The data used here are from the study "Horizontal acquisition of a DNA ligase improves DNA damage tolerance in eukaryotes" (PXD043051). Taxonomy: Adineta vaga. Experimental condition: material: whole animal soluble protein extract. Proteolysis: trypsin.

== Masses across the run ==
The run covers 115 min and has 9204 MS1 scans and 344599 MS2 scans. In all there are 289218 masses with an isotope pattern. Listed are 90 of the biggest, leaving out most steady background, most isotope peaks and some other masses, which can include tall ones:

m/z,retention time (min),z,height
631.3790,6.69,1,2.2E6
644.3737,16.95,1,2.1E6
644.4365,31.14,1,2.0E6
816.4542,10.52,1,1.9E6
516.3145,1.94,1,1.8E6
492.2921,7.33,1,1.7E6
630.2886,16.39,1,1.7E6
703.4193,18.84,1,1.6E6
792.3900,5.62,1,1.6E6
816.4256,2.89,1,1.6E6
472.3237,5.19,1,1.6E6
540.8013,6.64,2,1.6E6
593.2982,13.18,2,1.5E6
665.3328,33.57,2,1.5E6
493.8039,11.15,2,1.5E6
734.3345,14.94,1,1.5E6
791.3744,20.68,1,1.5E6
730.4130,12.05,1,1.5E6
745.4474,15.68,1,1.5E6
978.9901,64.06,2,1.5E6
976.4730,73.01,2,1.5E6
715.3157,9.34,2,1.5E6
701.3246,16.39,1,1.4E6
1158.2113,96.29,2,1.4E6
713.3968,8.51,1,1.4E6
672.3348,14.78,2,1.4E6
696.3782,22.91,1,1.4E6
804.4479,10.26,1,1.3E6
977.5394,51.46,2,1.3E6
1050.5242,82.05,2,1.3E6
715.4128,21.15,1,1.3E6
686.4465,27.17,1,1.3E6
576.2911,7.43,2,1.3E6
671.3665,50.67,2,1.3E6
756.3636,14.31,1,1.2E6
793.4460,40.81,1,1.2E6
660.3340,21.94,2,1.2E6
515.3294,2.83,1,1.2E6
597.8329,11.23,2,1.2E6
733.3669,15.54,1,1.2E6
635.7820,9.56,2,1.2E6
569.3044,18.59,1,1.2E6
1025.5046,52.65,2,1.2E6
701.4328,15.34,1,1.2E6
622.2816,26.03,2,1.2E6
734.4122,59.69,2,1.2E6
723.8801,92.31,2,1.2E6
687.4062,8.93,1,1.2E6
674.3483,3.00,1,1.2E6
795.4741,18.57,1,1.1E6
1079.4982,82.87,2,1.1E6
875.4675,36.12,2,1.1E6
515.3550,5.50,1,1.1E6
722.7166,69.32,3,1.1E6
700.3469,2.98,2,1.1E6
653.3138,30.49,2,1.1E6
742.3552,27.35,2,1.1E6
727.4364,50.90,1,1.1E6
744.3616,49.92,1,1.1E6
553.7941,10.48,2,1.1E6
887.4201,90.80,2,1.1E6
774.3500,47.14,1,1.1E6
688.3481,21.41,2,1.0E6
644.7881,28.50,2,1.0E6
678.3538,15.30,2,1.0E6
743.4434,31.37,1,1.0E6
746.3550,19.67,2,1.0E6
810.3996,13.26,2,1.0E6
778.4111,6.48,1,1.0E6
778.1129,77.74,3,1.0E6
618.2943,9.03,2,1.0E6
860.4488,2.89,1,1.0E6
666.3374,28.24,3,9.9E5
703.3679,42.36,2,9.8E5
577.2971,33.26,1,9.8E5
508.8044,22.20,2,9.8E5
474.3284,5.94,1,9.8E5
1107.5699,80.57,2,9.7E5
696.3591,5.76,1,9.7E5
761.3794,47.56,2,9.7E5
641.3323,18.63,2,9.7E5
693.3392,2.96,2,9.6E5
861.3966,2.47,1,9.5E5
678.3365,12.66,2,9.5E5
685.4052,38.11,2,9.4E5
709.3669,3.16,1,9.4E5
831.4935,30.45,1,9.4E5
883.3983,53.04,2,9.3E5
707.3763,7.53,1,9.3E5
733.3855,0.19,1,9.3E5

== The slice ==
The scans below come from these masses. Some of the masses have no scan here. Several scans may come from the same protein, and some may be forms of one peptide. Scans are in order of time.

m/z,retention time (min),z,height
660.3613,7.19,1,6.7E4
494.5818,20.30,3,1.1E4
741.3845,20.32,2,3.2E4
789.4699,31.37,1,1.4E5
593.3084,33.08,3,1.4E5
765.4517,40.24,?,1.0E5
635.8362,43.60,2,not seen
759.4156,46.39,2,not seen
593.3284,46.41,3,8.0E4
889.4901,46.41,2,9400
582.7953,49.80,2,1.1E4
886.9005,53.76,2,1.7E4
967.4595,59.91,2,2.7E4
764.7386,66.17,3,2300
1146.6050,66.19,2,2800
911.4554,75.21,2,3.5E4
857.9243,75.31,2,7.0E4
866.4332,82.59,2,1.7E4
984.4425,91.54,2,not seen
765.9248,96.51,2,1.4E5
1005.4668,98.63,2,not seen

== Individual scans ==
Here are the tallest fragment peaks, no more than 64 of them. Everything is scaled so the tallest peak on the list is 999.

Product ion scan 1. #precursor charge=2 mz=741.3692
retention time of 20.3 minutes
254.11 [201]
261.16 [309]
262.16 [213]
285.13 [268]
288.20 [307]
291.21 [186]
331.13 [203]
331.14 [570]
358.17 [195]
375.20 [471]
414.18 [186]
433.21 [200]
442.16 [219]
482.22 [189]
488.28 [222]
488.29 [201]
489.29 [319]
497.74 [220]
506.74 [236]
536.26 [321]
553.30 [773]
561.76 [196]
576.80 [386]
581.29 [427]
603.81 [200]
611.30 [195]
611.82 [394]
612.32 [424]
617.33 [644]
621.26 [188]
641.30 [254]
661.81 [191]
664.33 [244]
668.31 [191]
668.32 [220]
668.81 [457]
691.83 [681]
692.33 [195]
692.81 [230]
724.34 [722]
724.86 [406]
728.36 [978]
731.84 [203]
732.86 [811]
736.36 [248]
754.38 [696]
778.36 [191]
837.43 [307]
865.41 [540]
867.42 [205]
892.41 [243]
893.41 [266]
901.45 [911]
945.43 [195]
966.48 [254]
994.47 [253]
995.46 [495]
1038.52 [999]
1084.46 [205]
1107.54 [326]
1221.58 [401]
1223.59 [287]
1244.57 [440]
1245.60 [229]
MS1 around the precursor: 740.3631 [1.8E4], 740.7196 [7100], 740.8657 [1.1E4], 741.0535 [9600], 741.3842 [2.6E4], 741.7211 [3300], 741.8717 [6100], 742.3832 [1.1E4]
Top candidate: VC[Carbamidomethyl]AIHFHEINNK
How sure: almost certain, 99%
Source protein: RRM domain-containing protein (EDS130_LOCUS36964, A0A815LTC6, Adineta ricciae)
Labelled peaks:
261.16 y2+
375.20 y3+
488.28 y4+
617.33 y5+
754.38 y6+
901.45 y7+
1038.52 y8+
611.82 y10++
691.83 y11++
331.14 b3+
581.29 b5+
728.36 b6+
865.41 b7+
433.21 b7++
994.47 b8+
497.74 b8++
1107.54 b9+
1221.58 b10+
611.30 b10++
668.32 b11++
358.17 y3-NH3+
736.36 y6-H2O+
732.86 parent-NH3++
285.13 internal HF
414.18 internal FHE
612.32 y10++ M+1

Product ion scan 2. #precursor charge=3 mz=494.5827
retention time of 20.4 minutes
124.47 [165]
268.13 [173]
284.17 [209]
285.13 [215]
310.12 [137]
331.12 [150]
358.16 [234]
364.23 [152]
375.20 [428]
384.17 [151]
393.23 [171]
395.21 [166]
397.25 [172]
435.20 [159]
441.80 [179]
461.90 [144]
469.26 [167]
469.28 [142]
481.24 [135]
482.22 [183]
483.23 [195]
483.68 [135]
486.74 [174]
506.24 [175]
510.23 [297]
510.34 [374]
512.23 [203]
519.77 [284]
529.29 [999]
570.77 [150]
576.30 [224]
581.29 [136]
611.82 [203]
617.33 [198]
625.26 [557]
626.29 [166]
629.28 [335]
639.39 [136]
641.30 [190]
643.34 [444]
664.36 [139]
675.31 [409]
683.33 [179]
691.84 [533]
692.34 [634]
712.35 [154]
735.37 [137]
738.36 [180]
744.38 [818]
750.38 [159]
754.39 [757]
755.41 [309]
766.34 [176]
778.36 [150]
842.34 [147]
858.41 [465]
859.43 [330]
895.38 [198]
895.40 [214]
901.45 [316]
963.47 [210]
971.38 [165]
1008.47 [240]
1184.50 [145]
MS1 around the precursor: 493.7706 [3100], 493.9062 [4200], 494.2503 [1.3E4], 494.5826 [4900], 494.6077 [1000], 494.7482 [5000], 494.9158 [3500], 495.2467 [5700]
Same neutral mass as scan 1, in a different charge state and at about the same time. Recurring here: that scan's b5+, y3+, y5+, y6+, y7+, y10++ and y11++.
Top candidate: VC[Carbamidomethyl]AIHFHEINNK
How sure: almost certain, 99%
Source protein: RRM domain-containing protein (EDS130_LOCUS36964, A0A815LTC6, Adineta ricciae)
Labelled peaks:
375.20 y3+
617.33 y5+
754.39 y6+
901.45 y7+
519.77 y8++
576.30 y9++
611.82 y10++
691.84 y11++
581.29 b5+
683.33 y11-NH3++
692.34 y11++ M+1

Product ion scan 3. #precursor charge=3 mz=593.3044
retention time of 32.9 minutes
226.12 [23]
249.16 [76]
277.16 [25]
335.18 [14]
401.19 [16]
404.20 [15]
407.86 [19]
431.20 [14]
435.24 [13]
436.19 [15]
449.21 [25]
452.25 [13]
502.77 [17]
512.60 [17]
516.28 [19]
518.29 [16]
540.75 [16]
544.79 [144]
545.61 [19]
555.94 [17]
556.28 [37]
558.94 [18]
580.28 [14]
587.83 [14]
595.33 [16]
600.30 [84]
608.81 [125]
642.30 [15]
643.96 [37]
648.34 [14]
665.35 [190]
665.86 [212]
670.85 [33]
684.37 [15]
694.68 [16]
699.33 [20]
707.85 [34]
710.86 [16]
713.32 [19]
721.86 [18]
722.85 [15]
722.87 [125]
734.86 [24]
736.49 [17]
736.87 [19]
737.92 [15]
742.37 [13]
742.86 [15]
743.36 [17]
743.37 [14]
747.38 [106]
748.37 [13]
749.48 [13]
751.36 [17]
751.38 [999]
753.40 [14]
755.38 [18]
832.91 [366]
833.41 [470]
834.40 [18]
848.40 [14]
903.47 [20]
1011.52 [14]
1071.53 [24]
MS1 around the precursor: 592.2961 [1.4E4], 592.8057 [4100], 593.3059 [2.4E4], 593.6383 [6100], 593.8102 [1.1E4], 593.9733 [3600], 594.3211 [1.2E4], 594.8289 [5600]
Top candidate: none found

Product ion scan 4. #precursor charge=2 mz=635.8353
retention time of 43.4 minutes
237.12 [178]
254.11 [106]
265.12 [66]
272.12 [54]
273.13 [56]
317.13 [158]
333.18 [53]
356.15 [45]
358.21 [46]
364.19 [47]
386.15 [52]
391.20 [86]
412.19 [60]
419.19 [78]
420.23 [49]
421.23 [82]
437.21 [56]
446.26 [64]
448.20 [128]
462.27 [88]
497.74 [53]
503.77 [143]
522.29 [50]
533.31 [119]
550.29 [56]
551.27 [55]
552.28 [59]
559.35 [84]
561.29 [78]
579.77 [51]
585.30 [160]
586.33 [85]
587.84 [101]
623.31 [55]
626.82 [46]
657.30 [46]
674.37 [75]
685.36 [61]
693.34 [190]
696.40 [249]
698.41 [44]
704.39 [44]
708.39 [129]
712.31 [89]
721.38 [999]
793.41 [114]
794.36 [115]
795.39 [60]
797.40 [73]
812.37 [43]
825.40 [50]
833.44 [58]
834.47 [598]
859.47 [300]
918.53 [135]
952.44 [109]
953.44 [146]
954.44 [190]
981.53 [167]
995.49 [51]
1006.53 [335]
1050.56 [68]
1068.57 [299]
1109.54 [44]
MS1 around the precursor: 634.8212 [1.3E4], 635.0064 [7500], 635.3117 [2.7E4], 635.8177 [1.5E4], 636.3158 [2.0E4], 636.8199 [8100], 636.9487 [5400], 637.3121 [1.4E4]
Top candidate: TYFYHLIGEK
How sure: highly likely, 90%
Source protein: Uncharacterized protein (EDS130_LOCUS14782, A0A814GP34, Adineta ricciae)
Labelled peaks:
333.18 y3+
446.26 y4+
559.35 y5+
696.40 y6+
859.47 y7+
1006.53 y8+
503.77 y8++
585.30 y9++
265.12 b2+
412.19 b3+
712.31 b5+
825.40 b6+
995.49 b8+
421.23 y7-H2O++
237.12 a2+
797.40 a6+
626.82 parent-H2O++
448.20 internal FYH
561.29 internal FYHL

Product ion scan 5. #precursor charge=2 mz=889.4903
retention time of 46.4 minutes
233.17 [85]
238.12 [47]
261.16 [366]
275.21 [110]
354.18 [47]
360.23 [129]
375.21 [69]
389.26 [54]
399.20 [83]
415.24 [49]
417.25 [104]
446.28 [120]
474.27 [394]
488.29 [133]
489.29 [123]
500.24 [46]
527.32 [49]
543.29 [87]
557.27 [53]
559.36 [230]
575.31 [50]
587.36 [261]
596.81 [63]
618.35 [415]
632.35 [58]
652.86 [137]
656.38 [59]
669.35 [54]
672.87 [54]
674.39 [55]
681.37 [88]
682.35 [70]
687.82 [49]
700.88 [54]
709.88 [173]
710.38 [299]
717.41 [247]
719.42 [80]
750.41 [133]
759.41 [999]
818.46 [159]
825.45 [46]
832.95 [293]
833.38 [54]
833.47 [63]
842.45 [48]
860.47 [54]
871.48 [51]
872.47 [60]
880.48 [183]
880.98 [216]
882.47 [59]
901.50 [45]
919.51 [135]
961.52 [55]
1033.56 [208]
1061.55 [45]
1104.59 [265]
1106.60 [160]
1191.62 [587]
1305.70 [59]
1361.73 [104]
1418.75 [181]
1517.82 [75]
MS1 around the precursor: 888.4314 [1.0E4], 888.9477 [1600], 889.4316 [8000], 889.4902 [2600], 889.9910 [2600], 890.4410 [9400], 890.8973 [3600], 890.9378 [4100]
Top candidate: IFVGGLSANTTVEDVKK
How sure: almost certain, 99%
Source protein: RRM domain-containing protein (EDS130_LOCUS36964, A0A815LTC6, Adineta ricciae)
Labelled peaks:
275.21 y2+
618.35 y5+
717.41 y6+
818.46 y7+
919.51 y8+
1033.56 y9+
1104.59 y10+
1191.62 y11+
652.86 y12++
1361.73 y13+
681.37 y13++
1418.75 y14+
709.88 y14++
1517.82 y15+
759.41 y15++
832.95 y16++
261.16 b2+
360.23 b3+
417.25 b4+
474.27 b5+
587.36 b6+
674.39 b7+
1061.55 b11+
901.50 y8-H2O+
672.87 y13-NH3++
700.88 y14-H2O++
750.41 y15-H2O++
656.38 b7-H2O+
842.45 b9-NH3+
233.17 a2+
389.26 a4+
446.28 a5+
559.36 a6+
880.48 parent-H2O++
880.98 parent-NH3++
710.38 y14++ M+1

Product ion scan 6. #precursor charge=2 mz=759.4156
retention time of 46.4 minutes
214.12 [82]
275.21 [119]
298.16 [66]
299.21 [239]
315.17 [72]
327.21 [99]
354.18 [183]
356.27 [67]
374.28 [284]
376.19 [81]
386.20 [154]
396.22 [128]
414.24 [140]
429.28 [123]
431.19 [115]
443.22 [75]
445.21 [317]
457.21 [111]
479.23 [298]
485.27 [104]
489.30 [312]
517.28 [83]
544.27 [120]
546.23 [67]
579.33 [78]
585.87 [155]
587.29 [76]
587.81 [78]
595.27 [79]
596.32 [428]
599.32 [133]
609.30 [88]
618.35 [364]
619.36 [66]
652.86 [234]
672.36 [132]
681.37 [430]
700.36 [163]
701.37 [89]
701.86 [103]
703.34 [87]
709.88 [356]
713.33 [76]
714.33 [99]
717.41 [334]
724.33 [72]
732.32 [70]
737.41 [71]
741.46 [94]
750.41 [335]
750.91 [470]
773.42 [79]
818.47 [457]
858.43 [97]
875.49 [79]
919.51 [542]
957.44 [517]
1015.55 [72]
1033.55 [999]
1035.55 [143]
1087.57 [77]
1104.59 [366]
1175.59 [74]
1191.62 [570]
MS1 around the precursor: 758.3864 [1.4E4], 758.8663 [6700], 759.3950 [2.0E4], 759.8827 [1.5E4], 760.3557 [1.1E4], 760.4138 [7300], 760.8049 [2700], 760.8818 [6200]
Compared with scan 5, this peptide measures about 260.15 Da lighter. Recurring here: scan 5's y7+, y8+, y9+, y10+, y11+, y12++, y13++ and y14++. Moved by the same mass: that scan's b5+ to 214.12 (b3+ here), b6+ to 327.21 (b4+ here), b7+ to 414.24 (b5+ here).
Top candidate: VGGLSANTTVEDVKK
How sure: almost certain, 99%
Source protein: RRM domain-containing protein (EDS130_LOCUS36964, A0A815LTC6, Adineta ricciae)
Labelled peaks:
275.21 y2+
374.28 y3+
489.30 y4+
618.35 y5+
717.41 y6+
818.47 y7+
919.51 y8+
1033.55 y9+
517.28 y9++
1104.59 y10+
1191.62 y11+
596.32 y11++
652.86 y12++
681.37 y13++
709.88 y14++
214.12 b3+
327.21 b4+
414.24 b5+
485.27 b6+
599.32 b7+
700.36 b8+
356.27 y3-H2O+
1015.55 y9-H2O+
1087.57 y10-NH3+
587.81 y11-NH3++
672.36 y13-H2O++
701.37 y14-NH3++
396.22 b5-H2O+
299.21 a4+
750.41 parent-H2O++
750.91 parent-NH3++
315.17 internal GGLS
386.20 internal LSAN

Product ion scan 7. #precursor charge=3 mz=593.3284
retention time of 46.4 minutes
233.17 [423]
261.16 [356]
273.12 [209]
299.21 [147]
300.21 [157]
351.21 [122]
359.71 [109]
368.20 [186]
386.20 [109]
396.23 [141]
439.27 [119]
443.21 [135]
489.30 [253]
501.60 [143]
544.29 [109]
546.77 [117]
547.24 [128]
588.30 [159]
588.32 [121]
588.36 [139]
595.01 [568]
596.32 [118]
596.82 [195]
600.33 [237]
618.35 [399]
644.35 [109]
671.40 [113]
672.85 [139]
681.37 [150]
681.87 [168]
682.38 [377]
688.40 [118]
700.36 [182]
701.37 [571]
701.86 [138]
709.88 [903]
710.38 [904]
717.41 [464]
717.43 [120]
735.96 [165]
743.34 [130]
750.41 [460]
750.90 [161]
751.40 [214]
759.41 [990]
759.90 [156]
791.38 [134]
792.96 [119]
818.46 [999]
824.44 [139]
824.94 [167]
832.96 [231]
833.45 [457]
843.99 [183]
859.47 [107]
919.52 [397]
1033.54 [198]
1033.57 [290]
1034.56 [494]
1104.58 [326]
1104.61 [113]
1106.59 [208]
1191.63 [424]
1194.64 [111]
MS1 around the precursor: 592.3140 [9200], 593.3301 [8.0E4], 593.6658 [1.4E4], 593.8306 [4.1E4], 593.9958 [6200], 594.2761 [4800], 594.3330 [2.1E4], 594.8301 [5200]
The same neutral mass as scan 5, at another charge and at about the same time. Shared peaks include that scan's y8+, y9+, y10+, y11+, y13++, y14++, y15++ and y16++.
Top candidate: IFVGGLSANTTVEDVKK
How sure: almost certain, 99%
Source protein: RRM domain-containing protein (EDS130_LOCUS36964, A0A815LTC6, Adineta ricciae)
Labelled peaks:
489.30 y4+
618.35 y5+
717.41 y6+
818.46 y7+
919.52 y8+
1033.54 y9+
1104.58 y10+
1191.63 y11+
596.32 y11++
681.37 y13++
709.88 y14++
759.41 y15++
832.96 y16++
261.16 b2+
859.47 b9+
600.33 y5-H2O+
544.29 y10-NH3++
644.35 y12-NH3++
672.85 y13-NH3++
701.37 y14-NH3++
750.41 y15-H2O++
750.90 y15-NH3++
824.44 y16-NH3++
233.17 a2+
273.12 internal SAN
386.20 internal LSAN
443.21 internal VEDV
681.87 y13++ M+1
710.38 y14++ M+1
751.40 y15-NH3++ M+1
824.94 y16-NH3++ M+1

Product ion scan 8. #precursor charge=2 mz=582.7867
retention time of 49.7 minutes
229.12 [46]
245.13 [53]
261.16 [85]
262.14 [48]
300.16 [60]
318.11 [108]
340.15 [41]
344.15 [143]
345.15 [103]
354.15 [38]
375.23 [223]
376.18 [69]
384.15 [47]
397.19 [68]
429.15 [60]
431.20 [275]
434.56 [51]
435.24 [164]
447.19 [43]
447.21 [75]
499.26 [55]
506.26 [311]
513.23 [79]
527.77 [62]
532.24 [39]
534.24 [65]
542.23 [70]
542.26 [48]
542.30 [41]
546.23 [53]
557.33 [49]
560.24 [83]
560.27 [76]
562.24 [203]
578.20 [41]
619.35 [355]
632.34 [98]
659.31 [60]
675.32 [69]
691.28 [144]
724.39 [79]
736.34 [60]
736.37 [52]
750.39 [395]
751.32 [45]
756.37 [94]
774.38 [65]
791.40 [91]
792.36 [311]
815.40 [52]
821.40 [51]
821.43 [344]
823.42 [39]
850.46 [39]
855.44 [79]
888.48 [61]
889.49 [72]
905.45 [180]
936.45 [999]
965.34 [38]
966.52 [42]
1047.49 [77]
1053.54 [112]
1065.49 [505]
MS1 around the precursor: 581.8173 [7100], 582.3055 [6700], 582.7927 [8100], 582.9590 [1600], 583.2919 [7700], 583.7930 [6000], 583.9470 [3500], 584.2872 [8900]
Top candidate: VEDAMLMIDK
How sure: almost certain, 99%
Source protein: RRM domain-containing protein (EDS130_LOCUS36964, A0A815LTC6, Adineta ricciae)
Labelled peaks:
262.14 y2+
375.23 y3+
506.26 y4+
619.35 y5+
750.39 y6+
821.43 y7+
936.45 y8+
1065.49 y9+
229.12 b2+
344.15 b3+
546.23 b5+
659.31 b6+
1047.49 y9-H2O+
245.13 internal ML
318.11 internal DAM
431.20 internal DAML
447.21 internal AMLM

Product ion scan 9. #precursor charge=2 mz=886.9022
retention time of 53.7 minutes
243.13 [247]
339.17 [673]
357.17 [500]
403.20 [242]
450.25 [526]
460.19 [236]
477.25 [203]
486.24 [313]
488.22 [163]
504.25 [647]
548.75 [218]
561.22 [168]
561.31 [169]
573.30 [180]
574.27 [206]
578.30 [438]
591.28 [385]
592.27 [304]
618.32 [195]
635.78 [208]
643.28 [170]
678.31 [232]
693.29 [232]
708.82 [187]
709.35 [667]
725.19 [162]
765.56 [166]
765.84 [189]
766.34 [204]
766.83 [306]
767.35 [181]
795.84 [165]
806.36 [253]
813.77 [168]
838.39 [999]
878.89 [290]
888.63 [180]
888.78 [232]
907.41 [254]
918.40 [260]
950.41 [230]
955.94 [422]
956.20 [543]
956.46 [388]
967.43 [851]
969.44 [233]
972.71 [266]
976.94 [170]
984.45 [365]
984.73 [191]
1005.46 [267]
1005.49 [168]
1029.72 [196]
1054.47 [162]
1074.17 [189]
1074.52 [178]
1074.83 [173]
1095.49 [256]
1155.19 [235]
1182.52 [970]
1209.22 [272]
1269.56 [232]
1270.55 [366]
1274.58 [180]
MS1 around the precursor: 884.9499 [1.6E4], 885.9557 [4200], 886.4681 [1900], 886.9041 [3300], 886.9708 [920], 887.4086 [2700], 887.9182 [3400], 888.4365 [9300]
Top candidate: EINFSSQEEMQQFR
How sure: almost certain, 99%
Source protein: Phosphodiesterase delta-like protein (BJG266_LOCUS33990, A0A818QZT9, Adineta steineri)
Labelled peaks:
450.25 y3+
578.30 y4+
709.35 y5+
838.39 y6+
967.43 y7+
1095.49 y8+
1182.52 y9+
1269.56 y10+
708.82 y11++
765.84 y12++
243.13 b2+
357.17 b3+
504.25 b4+
591.28 b5+
678.31 b6+
806.36 b7+
950.41 y7-NH3+
339.17 b3-H2O+
486.24 b4-H2O+
918.40 b8-NH3+
766.34 y12++ M+1
766.83 y12++ M+2

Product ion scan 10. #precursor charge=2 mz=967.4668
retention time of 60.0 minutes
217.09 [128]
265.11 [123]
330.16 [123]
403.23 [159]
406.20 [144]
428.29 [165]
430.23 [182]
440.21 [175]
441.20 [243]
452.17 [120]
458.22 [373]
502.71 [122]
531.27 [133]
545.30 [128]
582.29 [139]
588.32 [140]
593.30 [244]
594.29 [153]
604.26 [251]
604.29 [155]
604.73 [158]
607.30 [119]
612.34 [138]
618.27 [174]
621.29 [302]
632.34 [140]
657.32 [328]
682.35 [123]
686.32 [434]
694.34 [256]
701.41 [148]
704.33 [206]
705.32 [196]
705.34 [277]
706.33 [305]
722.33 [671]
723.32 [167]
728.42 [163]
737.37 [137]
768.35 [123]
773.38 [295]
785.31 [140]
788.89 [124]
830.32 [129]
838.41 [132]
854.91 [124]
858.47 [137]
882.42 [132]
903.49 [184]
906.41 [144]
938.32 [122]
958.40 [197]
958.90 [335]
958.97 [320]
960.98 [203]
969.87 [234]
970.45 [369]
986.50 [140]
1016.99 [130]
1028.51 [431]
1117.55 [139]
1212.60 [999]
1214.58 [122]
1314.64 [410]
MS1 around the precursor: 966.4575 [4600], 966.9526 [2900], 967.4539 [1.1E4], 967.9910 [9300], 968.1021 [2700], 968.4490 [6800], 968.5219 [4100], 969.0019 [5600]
Top candidate: TNIEYTPSPDDLC[Carbamidomethyl]PIAK
How sure: highly likely, 90%
Source protein: Guanylate kinase/L-type calcium channel beta subunit domain-containing protein (EDS130_LOCUS1832, A0A813NX78, Adineta ricciae)
Labelled peaks:
428.29 y4+
588.32 y5+
701.41 y6+
1028.51 y9+
1212.60 y11+
657.32 y12++
458.22 b4+
621.29 b5+
722.33 b6+
906.41 b8+
440.21 b4-H2O+
441.20 b4-NH3+
604.26 b5-NH3+
704.33 b6-H2O+
705.32 b6-NH3+
430.23 a4+
694.34 a6+
958.97 parent-NH3++
406.20 internal IEY

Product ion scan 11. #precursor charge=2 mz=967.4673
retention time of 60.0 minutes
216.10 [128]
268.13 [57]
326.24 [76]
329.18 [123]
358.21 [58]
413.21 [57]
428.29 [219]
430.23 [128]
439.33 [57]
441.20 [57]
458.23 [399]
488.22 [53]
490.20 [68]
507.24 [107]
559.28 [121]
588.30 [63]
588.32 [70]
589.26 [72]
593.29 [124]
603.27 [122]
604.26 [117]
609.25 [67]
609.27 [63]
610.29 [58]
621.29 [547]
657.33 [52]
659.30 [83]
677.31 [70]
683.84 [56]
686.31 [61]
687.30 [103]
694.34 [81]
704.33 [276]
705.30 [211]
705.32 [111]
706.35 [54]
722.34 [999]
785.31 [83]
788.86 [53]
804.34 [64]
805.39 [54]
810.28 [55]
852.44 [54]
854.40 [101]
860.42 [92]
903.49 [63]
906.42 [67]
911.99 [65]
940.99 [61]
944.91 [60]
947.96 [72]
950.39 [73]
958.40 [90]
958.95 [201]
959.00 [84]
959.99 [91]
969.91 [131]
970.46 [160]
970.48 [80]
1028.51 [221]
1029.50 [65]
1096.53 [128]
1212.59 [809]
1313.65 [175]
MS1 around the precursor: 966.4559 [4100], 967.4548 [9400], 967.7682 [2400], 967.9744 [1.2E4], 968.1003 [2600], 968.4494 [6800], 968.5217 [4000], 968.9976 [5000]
Same precursor as scan 10 and at about the same time. Recurring here: scan 10's b5+, b6+, b8+, y4+, y5+, y9+, y11+ and y12++.
Top candidate: TNIEYTPSPDDLC[Carbamidomethyl]PIAK
How sure: almost certain, 99%
Source protein: Guanylate kinase/L-type calcium channel beta subunit domain-containing protein (EDS130_LOCUS1832, A0A813NX78, Adineta ricciae)
Labelled peaks:
428.29 y4+
588.32 y5+
1028.51 y9+
1212.59 y11+
1313.65 y12+
657.33 y12++
216.10 b2+
329.18 b3+
458.23 b4+
621.29 b5+
722.34 b6+
906.42 b8+
441.20 b4-NH3+
603.27 b5-H2O+
604.26 b5-NH3+
704.33 b6-H2O+
705.30 b6-NH3+
430.23 a4+
593.29 a5+
694.34 a6+
958.95 parent-NH3++
507.24 internal IEYT

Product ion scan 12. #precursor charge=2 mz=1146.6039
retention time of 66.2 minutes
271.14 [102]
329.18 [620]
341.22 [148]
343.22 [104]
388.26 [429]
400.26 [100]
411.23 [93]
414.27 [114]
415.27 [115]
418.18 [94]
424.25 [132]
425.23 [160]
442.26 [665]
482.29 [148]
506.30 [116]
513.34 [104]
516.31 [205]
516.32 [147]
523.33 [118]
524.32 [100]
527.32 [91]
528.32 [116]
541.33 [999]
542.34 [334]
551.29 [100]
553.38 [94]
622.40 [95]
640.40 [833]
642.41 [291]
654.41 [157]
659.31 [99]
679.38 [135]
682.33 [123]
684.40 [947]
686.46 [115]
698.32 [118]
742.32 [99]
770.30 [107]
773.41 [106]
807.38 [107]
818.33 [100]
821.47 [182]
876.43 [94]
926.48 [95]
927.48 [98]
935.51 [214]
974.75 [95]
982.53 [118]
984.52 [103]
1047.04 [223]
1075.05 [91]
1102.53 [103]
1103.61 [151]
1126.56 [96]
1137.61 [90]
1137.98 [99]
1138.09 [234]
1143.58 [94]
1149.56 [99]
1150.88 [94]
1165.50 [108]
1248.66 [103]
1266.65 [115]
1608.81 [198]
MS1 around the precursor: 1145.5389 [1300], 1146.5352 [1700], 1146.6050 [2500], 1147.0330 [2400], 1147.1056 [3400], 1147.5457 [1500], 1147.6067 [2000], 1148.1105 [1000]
Top candidate: SLQLVVLDC[Carbamidomethyl]DTINHPAQLQK
How sure: almost certain, 99%
Source protein: Guanylate kinase/L-type calcium channel beta subunit domain-containing protein (EDS130_LOCUS1832, A0A813NX78, Adineta ricciae)
Labelled peaks:
388.26 y3+
516.31 y4+
684.40 y6+
821.47 y7+
935.51 y8+
876.43 y15++
982.53 y17++
329.18 b3+
442.26 b4+
541.33 b5+
640.40 b6+
1143.58 b10+
1608.81 b14+
424.25 b4-H2O+
425.23 b4-NH3+
523.33 b5-H2O+
622.40 b6-H2O+
1126.56 b10-NH3+
414.27 a4+
513.34 a5+
1137.61 parent-H2O++
1138.09 parent-NH3++
341.22 internal QLV

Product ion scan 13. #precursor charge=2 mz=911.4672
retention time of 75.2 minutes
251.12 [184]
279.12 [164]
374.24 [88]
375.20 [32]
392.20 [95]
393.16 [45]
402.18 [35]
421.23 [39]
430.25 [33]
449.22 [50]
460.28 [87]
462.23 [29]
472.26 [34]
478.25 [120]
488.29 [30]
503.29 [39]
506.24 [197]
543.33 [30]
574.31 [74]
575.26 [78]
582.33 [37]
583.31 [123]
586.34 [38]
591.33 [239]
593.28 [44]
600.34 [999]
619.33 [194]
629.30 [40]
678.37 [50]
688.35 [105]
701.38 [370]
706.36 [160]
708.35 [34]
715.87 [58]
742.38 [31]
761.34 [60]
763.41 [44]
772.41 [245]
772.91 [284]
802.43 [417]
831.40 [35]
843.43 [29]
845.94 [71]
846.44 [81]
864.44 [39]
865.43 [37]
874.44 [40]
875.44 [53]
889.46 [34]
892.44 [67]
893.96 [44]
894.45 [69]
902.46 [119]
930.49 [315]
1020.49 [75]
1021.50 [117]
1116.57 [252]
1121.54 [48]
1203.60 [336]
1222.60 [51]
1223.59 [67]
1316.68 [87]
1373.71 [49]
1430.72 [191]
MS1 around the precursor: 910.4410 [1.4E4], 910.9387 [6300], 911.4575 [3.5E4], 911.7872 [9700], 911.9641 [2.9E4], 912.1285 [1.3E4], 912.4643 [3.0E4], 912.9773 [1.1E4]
Top candidate: MFIGGLSWQTTPENLK
How sure: almost certain, 99%
Source protein: RRM domain-containing protein (EDS130_LOCUS36964, A0A815LTC6, Adineta ricciae)
Labelled peaks:
374.24 y3+
503.29 y4+
600.34 y5+
701.38 y6+
802.43 y7+
930.49 y8+
1116.57 y9+
1203.60 y10+
1316.68 y11+
1373.71 y12+
1430.72 y13+
715.87 y13++
772.41 y14++
845.94 y15++
279.12 b2+
392.20 b3+
449.22 b4+
506.24 b5+
619.33 b6+
706.36 b7+
892.44 b8+
1020.49 b9+
1121.54 b10+
1222.60 b11+
582.33 y5-H2O+
583.31 y5-NH3+
763.41 y14-H2O++
688.35 b7-H2O+
874.44 b8-H2O+
251.12 a2+
421.23 a4+
478.25 a5+
591.33 a6+
678.37 a7+
864.44 a8+
902.46 parent-H2O++
375.20 internal FIGG
402.18 internal SWQ
772.91 y14++ M+1
846.44 y15++ M+1
1223.59 b11+ M+1

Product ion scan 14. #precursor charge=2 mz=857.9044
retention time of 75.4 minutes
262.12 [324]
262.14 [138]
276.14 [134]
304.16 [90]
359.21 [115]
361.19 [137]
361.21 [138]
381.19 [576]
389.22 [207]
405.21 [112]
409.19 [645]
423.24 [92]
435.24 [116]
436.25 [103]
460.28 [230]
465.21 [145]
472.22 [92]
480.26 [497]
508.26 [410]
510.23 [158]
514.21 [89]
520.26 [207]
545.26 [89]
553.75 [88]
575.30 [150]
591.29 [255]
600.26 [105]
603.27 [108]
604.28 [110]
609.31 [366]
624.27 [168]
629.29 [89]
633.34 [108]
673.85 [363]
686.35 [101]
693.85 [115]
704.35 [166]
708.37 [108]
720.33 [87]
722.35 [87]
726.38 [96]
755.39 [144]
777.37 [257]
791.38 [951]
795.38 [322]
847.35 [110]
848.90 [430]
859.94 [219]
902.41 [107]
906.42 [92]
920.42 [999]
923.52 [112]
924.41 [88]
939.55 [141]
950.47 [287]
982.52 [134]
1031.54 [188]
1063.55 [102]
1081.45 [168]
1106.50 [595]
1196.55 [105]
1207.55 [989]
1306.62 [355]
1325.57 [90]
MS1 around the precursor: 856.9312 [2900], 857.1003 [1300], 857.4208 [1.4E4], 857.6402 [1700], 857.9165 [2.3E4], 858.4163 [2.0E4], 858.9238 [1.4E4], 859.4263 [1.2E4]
Top candidate: GFGFVTWESEDVVDK
How sure: almost certain, 99%
Source protein: RRM domain-containing protein (EDS130_LOCUS36964, A0A815LTC6, Adineta ricciae)
Labelled peaks:
262.14 y2+
361.21 y3+
460.28 y4+
575.30 y5+
704.35 y6+
791.38 y7+
920.42 y8+
1106.50 y9+
553.75 y9++
1207.55 y10+
604.28 y10++
1306.62 y11+
262.12 b3+
409.19 b4+
508.26 b5+
609.31 b6+
795.38 b7+
924.41 b8+
902.41 y8-H2O+
591.29 b6-H2O+
777.37 b7-H2O+
906.42 b8-H2O+
381.19 a4+
480.26 a5+
848.90 parent-H2O++
405.21 internal GFVT

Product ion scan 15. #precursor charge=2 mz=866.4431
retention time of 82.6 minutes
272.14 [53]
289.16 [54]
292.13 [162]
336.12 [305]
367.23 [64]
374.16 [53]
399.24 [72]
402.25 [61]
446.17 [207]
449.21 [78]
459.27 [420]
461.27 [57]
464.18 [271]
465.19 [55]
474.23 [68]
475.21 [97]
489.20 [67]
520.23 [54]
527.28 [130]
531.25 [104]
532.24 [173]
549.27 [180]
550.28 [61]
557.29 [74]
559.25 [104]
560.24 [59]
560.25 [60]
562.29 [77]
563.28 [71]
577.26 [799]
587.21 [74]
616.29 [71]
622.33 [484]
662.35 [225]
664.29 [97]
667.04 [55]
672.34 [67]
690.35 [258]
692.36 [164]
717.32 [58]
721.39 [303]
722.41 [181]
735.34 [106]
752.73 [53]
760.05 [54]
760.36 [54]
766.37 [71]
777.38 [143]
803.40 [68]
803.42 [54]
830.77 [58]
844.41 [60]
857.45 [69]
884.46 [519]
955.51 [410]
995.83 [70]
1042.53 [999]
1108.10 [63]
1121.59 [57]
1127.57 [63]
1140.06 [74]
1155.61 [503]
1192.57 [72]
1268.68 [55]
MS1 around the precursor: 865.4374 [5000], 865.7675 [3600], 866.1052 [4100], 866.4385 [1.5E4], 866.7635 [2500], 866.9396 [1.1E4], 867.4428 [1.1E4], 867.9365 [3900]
Top candidate: GAYGDILSAYVYGLNR
How sure: about even, 50%
Runners-up: GAYGDLLSAYVYGLNR (about even, 50%)
Source protein: RRM domain-containing protein (EDS130_LOCUS36964, A0A815LTC6, Adineta ricciae)
Labelled peaks, taking the likeliest candidate:
289.16 y2+
402.25 y3+
459.27 y4+
622.33 y5+
721.39 y6+
884.46 y7+
955.51 y8+
1042.53 y9+
1155.61 y10+
1268.68 y11+
692.36 y12++
292.13 b3+
464.18 b5+
577.26 b6+
690.35 b7+
777.38 b8+
272.14 y2-NH3+
446.17 b5-H2O+
559.25 b6-H2O+
672.34 b7-H2O+
549.27 a6+
662.35 a7+
857.45 parent-H2O++
336.12 internal YGD
449.21 internal YGDI

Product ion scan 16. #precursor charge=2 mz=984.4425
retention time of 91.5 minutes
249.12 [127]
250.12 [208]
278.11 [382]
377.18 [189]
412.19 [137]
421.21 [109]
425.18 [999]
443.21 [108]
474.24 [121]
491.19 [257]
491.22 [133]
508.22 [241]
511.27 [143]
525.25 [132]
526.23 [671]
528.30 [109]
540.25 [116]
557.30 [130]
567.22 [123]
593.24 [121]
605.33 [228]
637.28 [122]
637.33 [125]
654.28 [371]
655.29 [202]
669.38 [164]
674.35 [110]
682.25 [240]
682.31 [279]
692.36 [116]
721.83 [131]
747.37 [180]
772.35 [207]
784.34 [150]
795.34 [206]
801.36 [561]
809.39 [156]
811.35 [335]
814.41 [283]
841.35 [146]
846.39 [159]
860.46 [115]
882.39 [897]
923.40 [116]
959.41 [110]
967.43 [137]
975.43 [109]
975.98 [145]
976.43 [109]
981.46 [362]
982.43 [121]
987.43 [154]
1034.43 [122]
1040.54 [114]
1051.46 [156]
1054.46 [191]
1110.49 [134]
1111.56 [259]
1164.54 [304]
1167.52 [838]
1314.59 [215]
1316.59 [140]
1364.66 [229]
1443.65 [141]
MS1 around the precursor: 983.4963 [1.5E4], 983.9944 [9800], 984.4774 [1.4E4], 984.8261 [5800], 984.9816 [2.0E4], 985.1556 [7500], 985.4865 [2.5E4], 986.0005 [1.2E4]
Top candidate: NYFTQFGEVAEC[Carbamidomethyl]MIMK
How sure: almost certain, 99%
Source protein: a variant or close relative of RRM domain-containing protein (EDS130_LOCUS36964, A0A815LTC6, Adineta ricciae)
Labelled peaks:
682.31 y5+
811.35 y6+
882.39 y7+
981.46 y8+
1110.49 y9+
1167.52 y10+
1314.59 y11+
721.83 y12++
772.35 y13++
278.11 b2+
425.18 b3+
526.23 b4+
654.28 b5+
801.36 b6+
987.43 b8+
508.22 b4-H2O+
784.34 b6-NH3+
841.35 b7-NH3+
250.12 a2+
975.43 parent-H2O++
249.12 internal FT
412.19 internal YFT
540.25 internal YFTQ

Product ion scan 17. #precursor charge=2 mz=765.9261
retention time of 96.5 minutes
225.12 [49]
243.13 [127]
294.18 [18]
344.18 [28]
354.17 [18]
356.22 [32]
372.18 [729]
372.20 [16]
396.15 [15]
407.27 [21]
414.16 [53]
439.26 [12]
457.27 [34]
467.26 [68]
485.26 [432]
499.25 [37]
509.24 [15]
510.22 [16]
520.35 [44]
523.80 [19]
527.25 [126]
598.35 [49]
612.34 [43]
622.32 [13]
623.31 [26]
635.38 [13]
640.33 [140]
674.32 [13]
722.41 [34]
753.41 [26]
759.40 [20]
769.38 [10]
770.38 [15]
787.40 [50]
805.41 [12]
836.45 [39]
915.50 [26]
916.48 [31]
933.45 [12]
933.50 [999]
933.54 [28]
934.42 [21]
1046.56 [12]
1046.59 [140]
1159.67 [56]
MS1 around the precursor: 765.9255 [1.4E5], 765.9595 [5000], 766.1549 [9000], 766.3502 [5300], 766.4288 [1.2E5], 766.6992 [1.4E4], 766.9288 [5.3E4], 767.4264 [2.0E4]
Top candidate: EIELLKLKC[Carbamidomethyl]NDR
How sure: more likely than not, 80%
Source protein: Ig-like domain-containing protein (IZO911_LOCUS28808, A0A819PMP7, Adineta steineri), if the peptide is right
Labelled peaks:
805.41 y6+
933.50 y7+
467.26 y7++
1046.59 y8+
523.80 y8++
1159.67 y9+
243.13 b2+
372.18 b3+
485.26 b4+
598.35 b5+
674.32 y5-H2O+
787.40 y6-H2O+
915.50 y7-H2O+
916.48 y7-NH3+
225.12 b2-H2O+
354.17 b3-H2O+
344.18 a3+
356.22 internal IEL

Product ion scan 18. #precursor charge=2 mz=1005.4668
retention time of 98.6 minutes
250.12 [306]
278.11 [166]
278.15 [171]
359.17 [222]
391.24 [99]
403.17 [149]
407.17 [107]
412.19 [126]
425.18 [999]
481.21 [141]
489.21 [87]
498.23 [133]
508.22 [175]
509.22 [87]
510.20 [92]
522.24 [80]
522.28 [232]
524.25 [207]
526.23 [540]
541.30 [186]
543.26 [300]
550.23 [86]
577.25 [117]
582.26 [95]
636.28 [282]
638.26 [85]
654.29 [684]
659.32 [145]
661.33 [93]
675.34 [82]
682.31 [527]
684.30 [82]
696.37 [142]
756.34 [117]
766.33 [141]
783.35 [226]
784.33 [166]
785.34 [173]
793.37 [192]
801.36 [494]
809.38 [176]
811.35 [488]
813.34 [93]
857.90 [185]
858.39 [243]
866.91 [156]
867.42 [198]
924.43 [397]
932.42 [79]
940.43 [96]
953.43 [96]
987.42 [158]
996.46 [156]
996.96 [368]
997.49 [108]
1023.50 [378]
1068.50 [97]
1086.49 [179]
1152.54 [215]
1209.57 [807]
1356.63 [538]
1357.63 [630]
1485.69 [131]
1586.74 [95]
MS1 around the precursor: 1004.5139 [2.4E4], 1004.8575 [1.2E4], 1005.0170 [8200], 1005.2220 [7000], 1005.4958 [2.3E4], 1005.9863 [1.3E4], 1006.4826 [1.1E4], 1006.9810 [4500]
Top candidate: NYFTQFGEVLEC[Carbamidomethyl]MIMK
How sure: almost certain, 99%
Source protein: RRM domain-containing protein (EDS130_LOCUS36964, A0A815LTC6, Adineta ricciae)
Labelled peaks:
278.15 y2+
391.24 y3+
522.28 y4+
682.31 y5+
811.35 y6+
924.43 y7+
1023.50 y8+
1152.54 y9+
1209.57 y10+
1356.63 y11+
793.37 y13++
866.91 y14++
278.11 b2+
425.18 b3+
526.23 b4+
654.29 b5+
801.36 b6+
987.42 b8+
1086.49 b9+
857.90 y14-H2O++
407.17 b3-H2O+
508.22 b4-H2O+
636.28 b5-H2O+
783.35 b6-H2O+
784.33 b6-NH3+
250.12 a2+
498.23 a4+
996.46 parent-H2O++
403.17 internal LEC[Carbamidomethyl]
412.19 internal YFT
524.25 internal FTQF
867.42 y14++ M+1
996.96 parent-H2O++ M+1
1357.63 y11+ M+1

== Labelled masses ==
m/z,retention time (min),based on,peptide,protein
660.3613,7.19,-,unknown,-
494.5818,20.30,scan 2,VC[Carbamidomethyl]AIHFHEINNK,RRM domain-containing protein (A0A815LTC6)
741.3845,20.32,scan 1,VC[Carbamidomethyl]AIHFHEINNK,RRM domain-containing protein (A0A815LTC6)
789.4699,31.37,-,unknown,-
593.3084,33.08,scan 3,unknown,-
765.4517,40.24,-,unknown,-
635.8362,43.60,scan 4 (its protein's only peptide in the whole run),TYFYHLIGEK,Uncharacterized protein (A0A814GP34) (rests on one peptide)
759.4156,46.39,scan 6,VGGLSANTTVEDVKK,RRM domain-containing protein (A0A815LTC6)
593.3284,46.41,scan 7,IFVGGLSANTTVEDVKK,RRM domain-containing protein (A0A815LTC6)
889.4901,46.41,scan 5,IFVGGLSANTTVEDVKK,RRM domain-containing protein (A0A815LTC6)
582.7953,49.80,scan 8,VEDAMLMIDK,RRM domain-containing protein (A0A815LTC6)
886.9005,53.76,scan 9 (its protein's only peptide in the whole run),EINFSSQEEMQQFR,Phosphodiesterase delta-like protein (A0A818QZT9) (rests on one peptide)
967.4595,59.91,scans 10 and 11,TNIEYTPSPDDLC[Carbamidomethyl]PIAK,Guanylate kinase/L-type calcium channel beta subunit domain-containing protein (A0A813NX78)
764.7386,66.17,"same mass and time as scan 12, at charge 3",SLQLVVLDC[Carbamidomethyl]DTINHPAQLQK,Guanylate kinase/L-type calcium channel beta subunit domain-containing protein (A0A813NX78)
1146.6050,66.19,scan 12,SLQLVVLDC[Carbamidomethyl]DTINHPAQLQK,Guanylate kinase/L-type calcium channel beta subunit domain-containing protein (A0A813NX78)
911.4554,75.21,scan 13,MFIGGLSWQTTPENLK,RRM domain-containing protein (A0A815LTC6)
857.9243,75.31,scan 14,GFGFVTWESEDVVDK,RRM domain-containing protein (A0A815LTC6)
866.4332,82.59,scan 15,GAYGDILSAYVYGLNR (I or L uncertain),RRM domain-containing protein (A0A815LTC6)
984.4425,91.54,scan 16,NYFTQFGEVAEC[Carbamidomethyl]MIMK,a variant or close relative of RRM domain-containing protein (A0A815LTC6)
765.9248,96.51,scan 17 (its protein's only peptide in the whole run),EIELLKLKC[Carbamidomethyl]NDR (uncertain),"Ig-like domain-containing protein (A0A819PMP7), if the peptide is right (rests on one peptide)"
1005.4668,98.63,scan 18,NYFTQFGEVLEC[Carbamidomethyl]MIMK,RRM domain-containing protein (A0A815LTC6)

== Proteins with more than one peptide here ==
- Scans 1, 2, 5, 6, 7, 8, 13, 14, 15, 16 and 18: 9 peptides of RRM domain-containing protein (EDS130_LOCUS36964, A0A815LTC6, Adineta ricciae) or of its close relatives.
- Scans 10, 11 and 12: 2 peptides of Guanylate kinase/L-type calcium channel beta subunit domain-containing protein (EDS130_LOCUS1832, A0A813NX78, Adineta ricciae). These scans cover residues 127-143 and 382-401 of its 610 residues.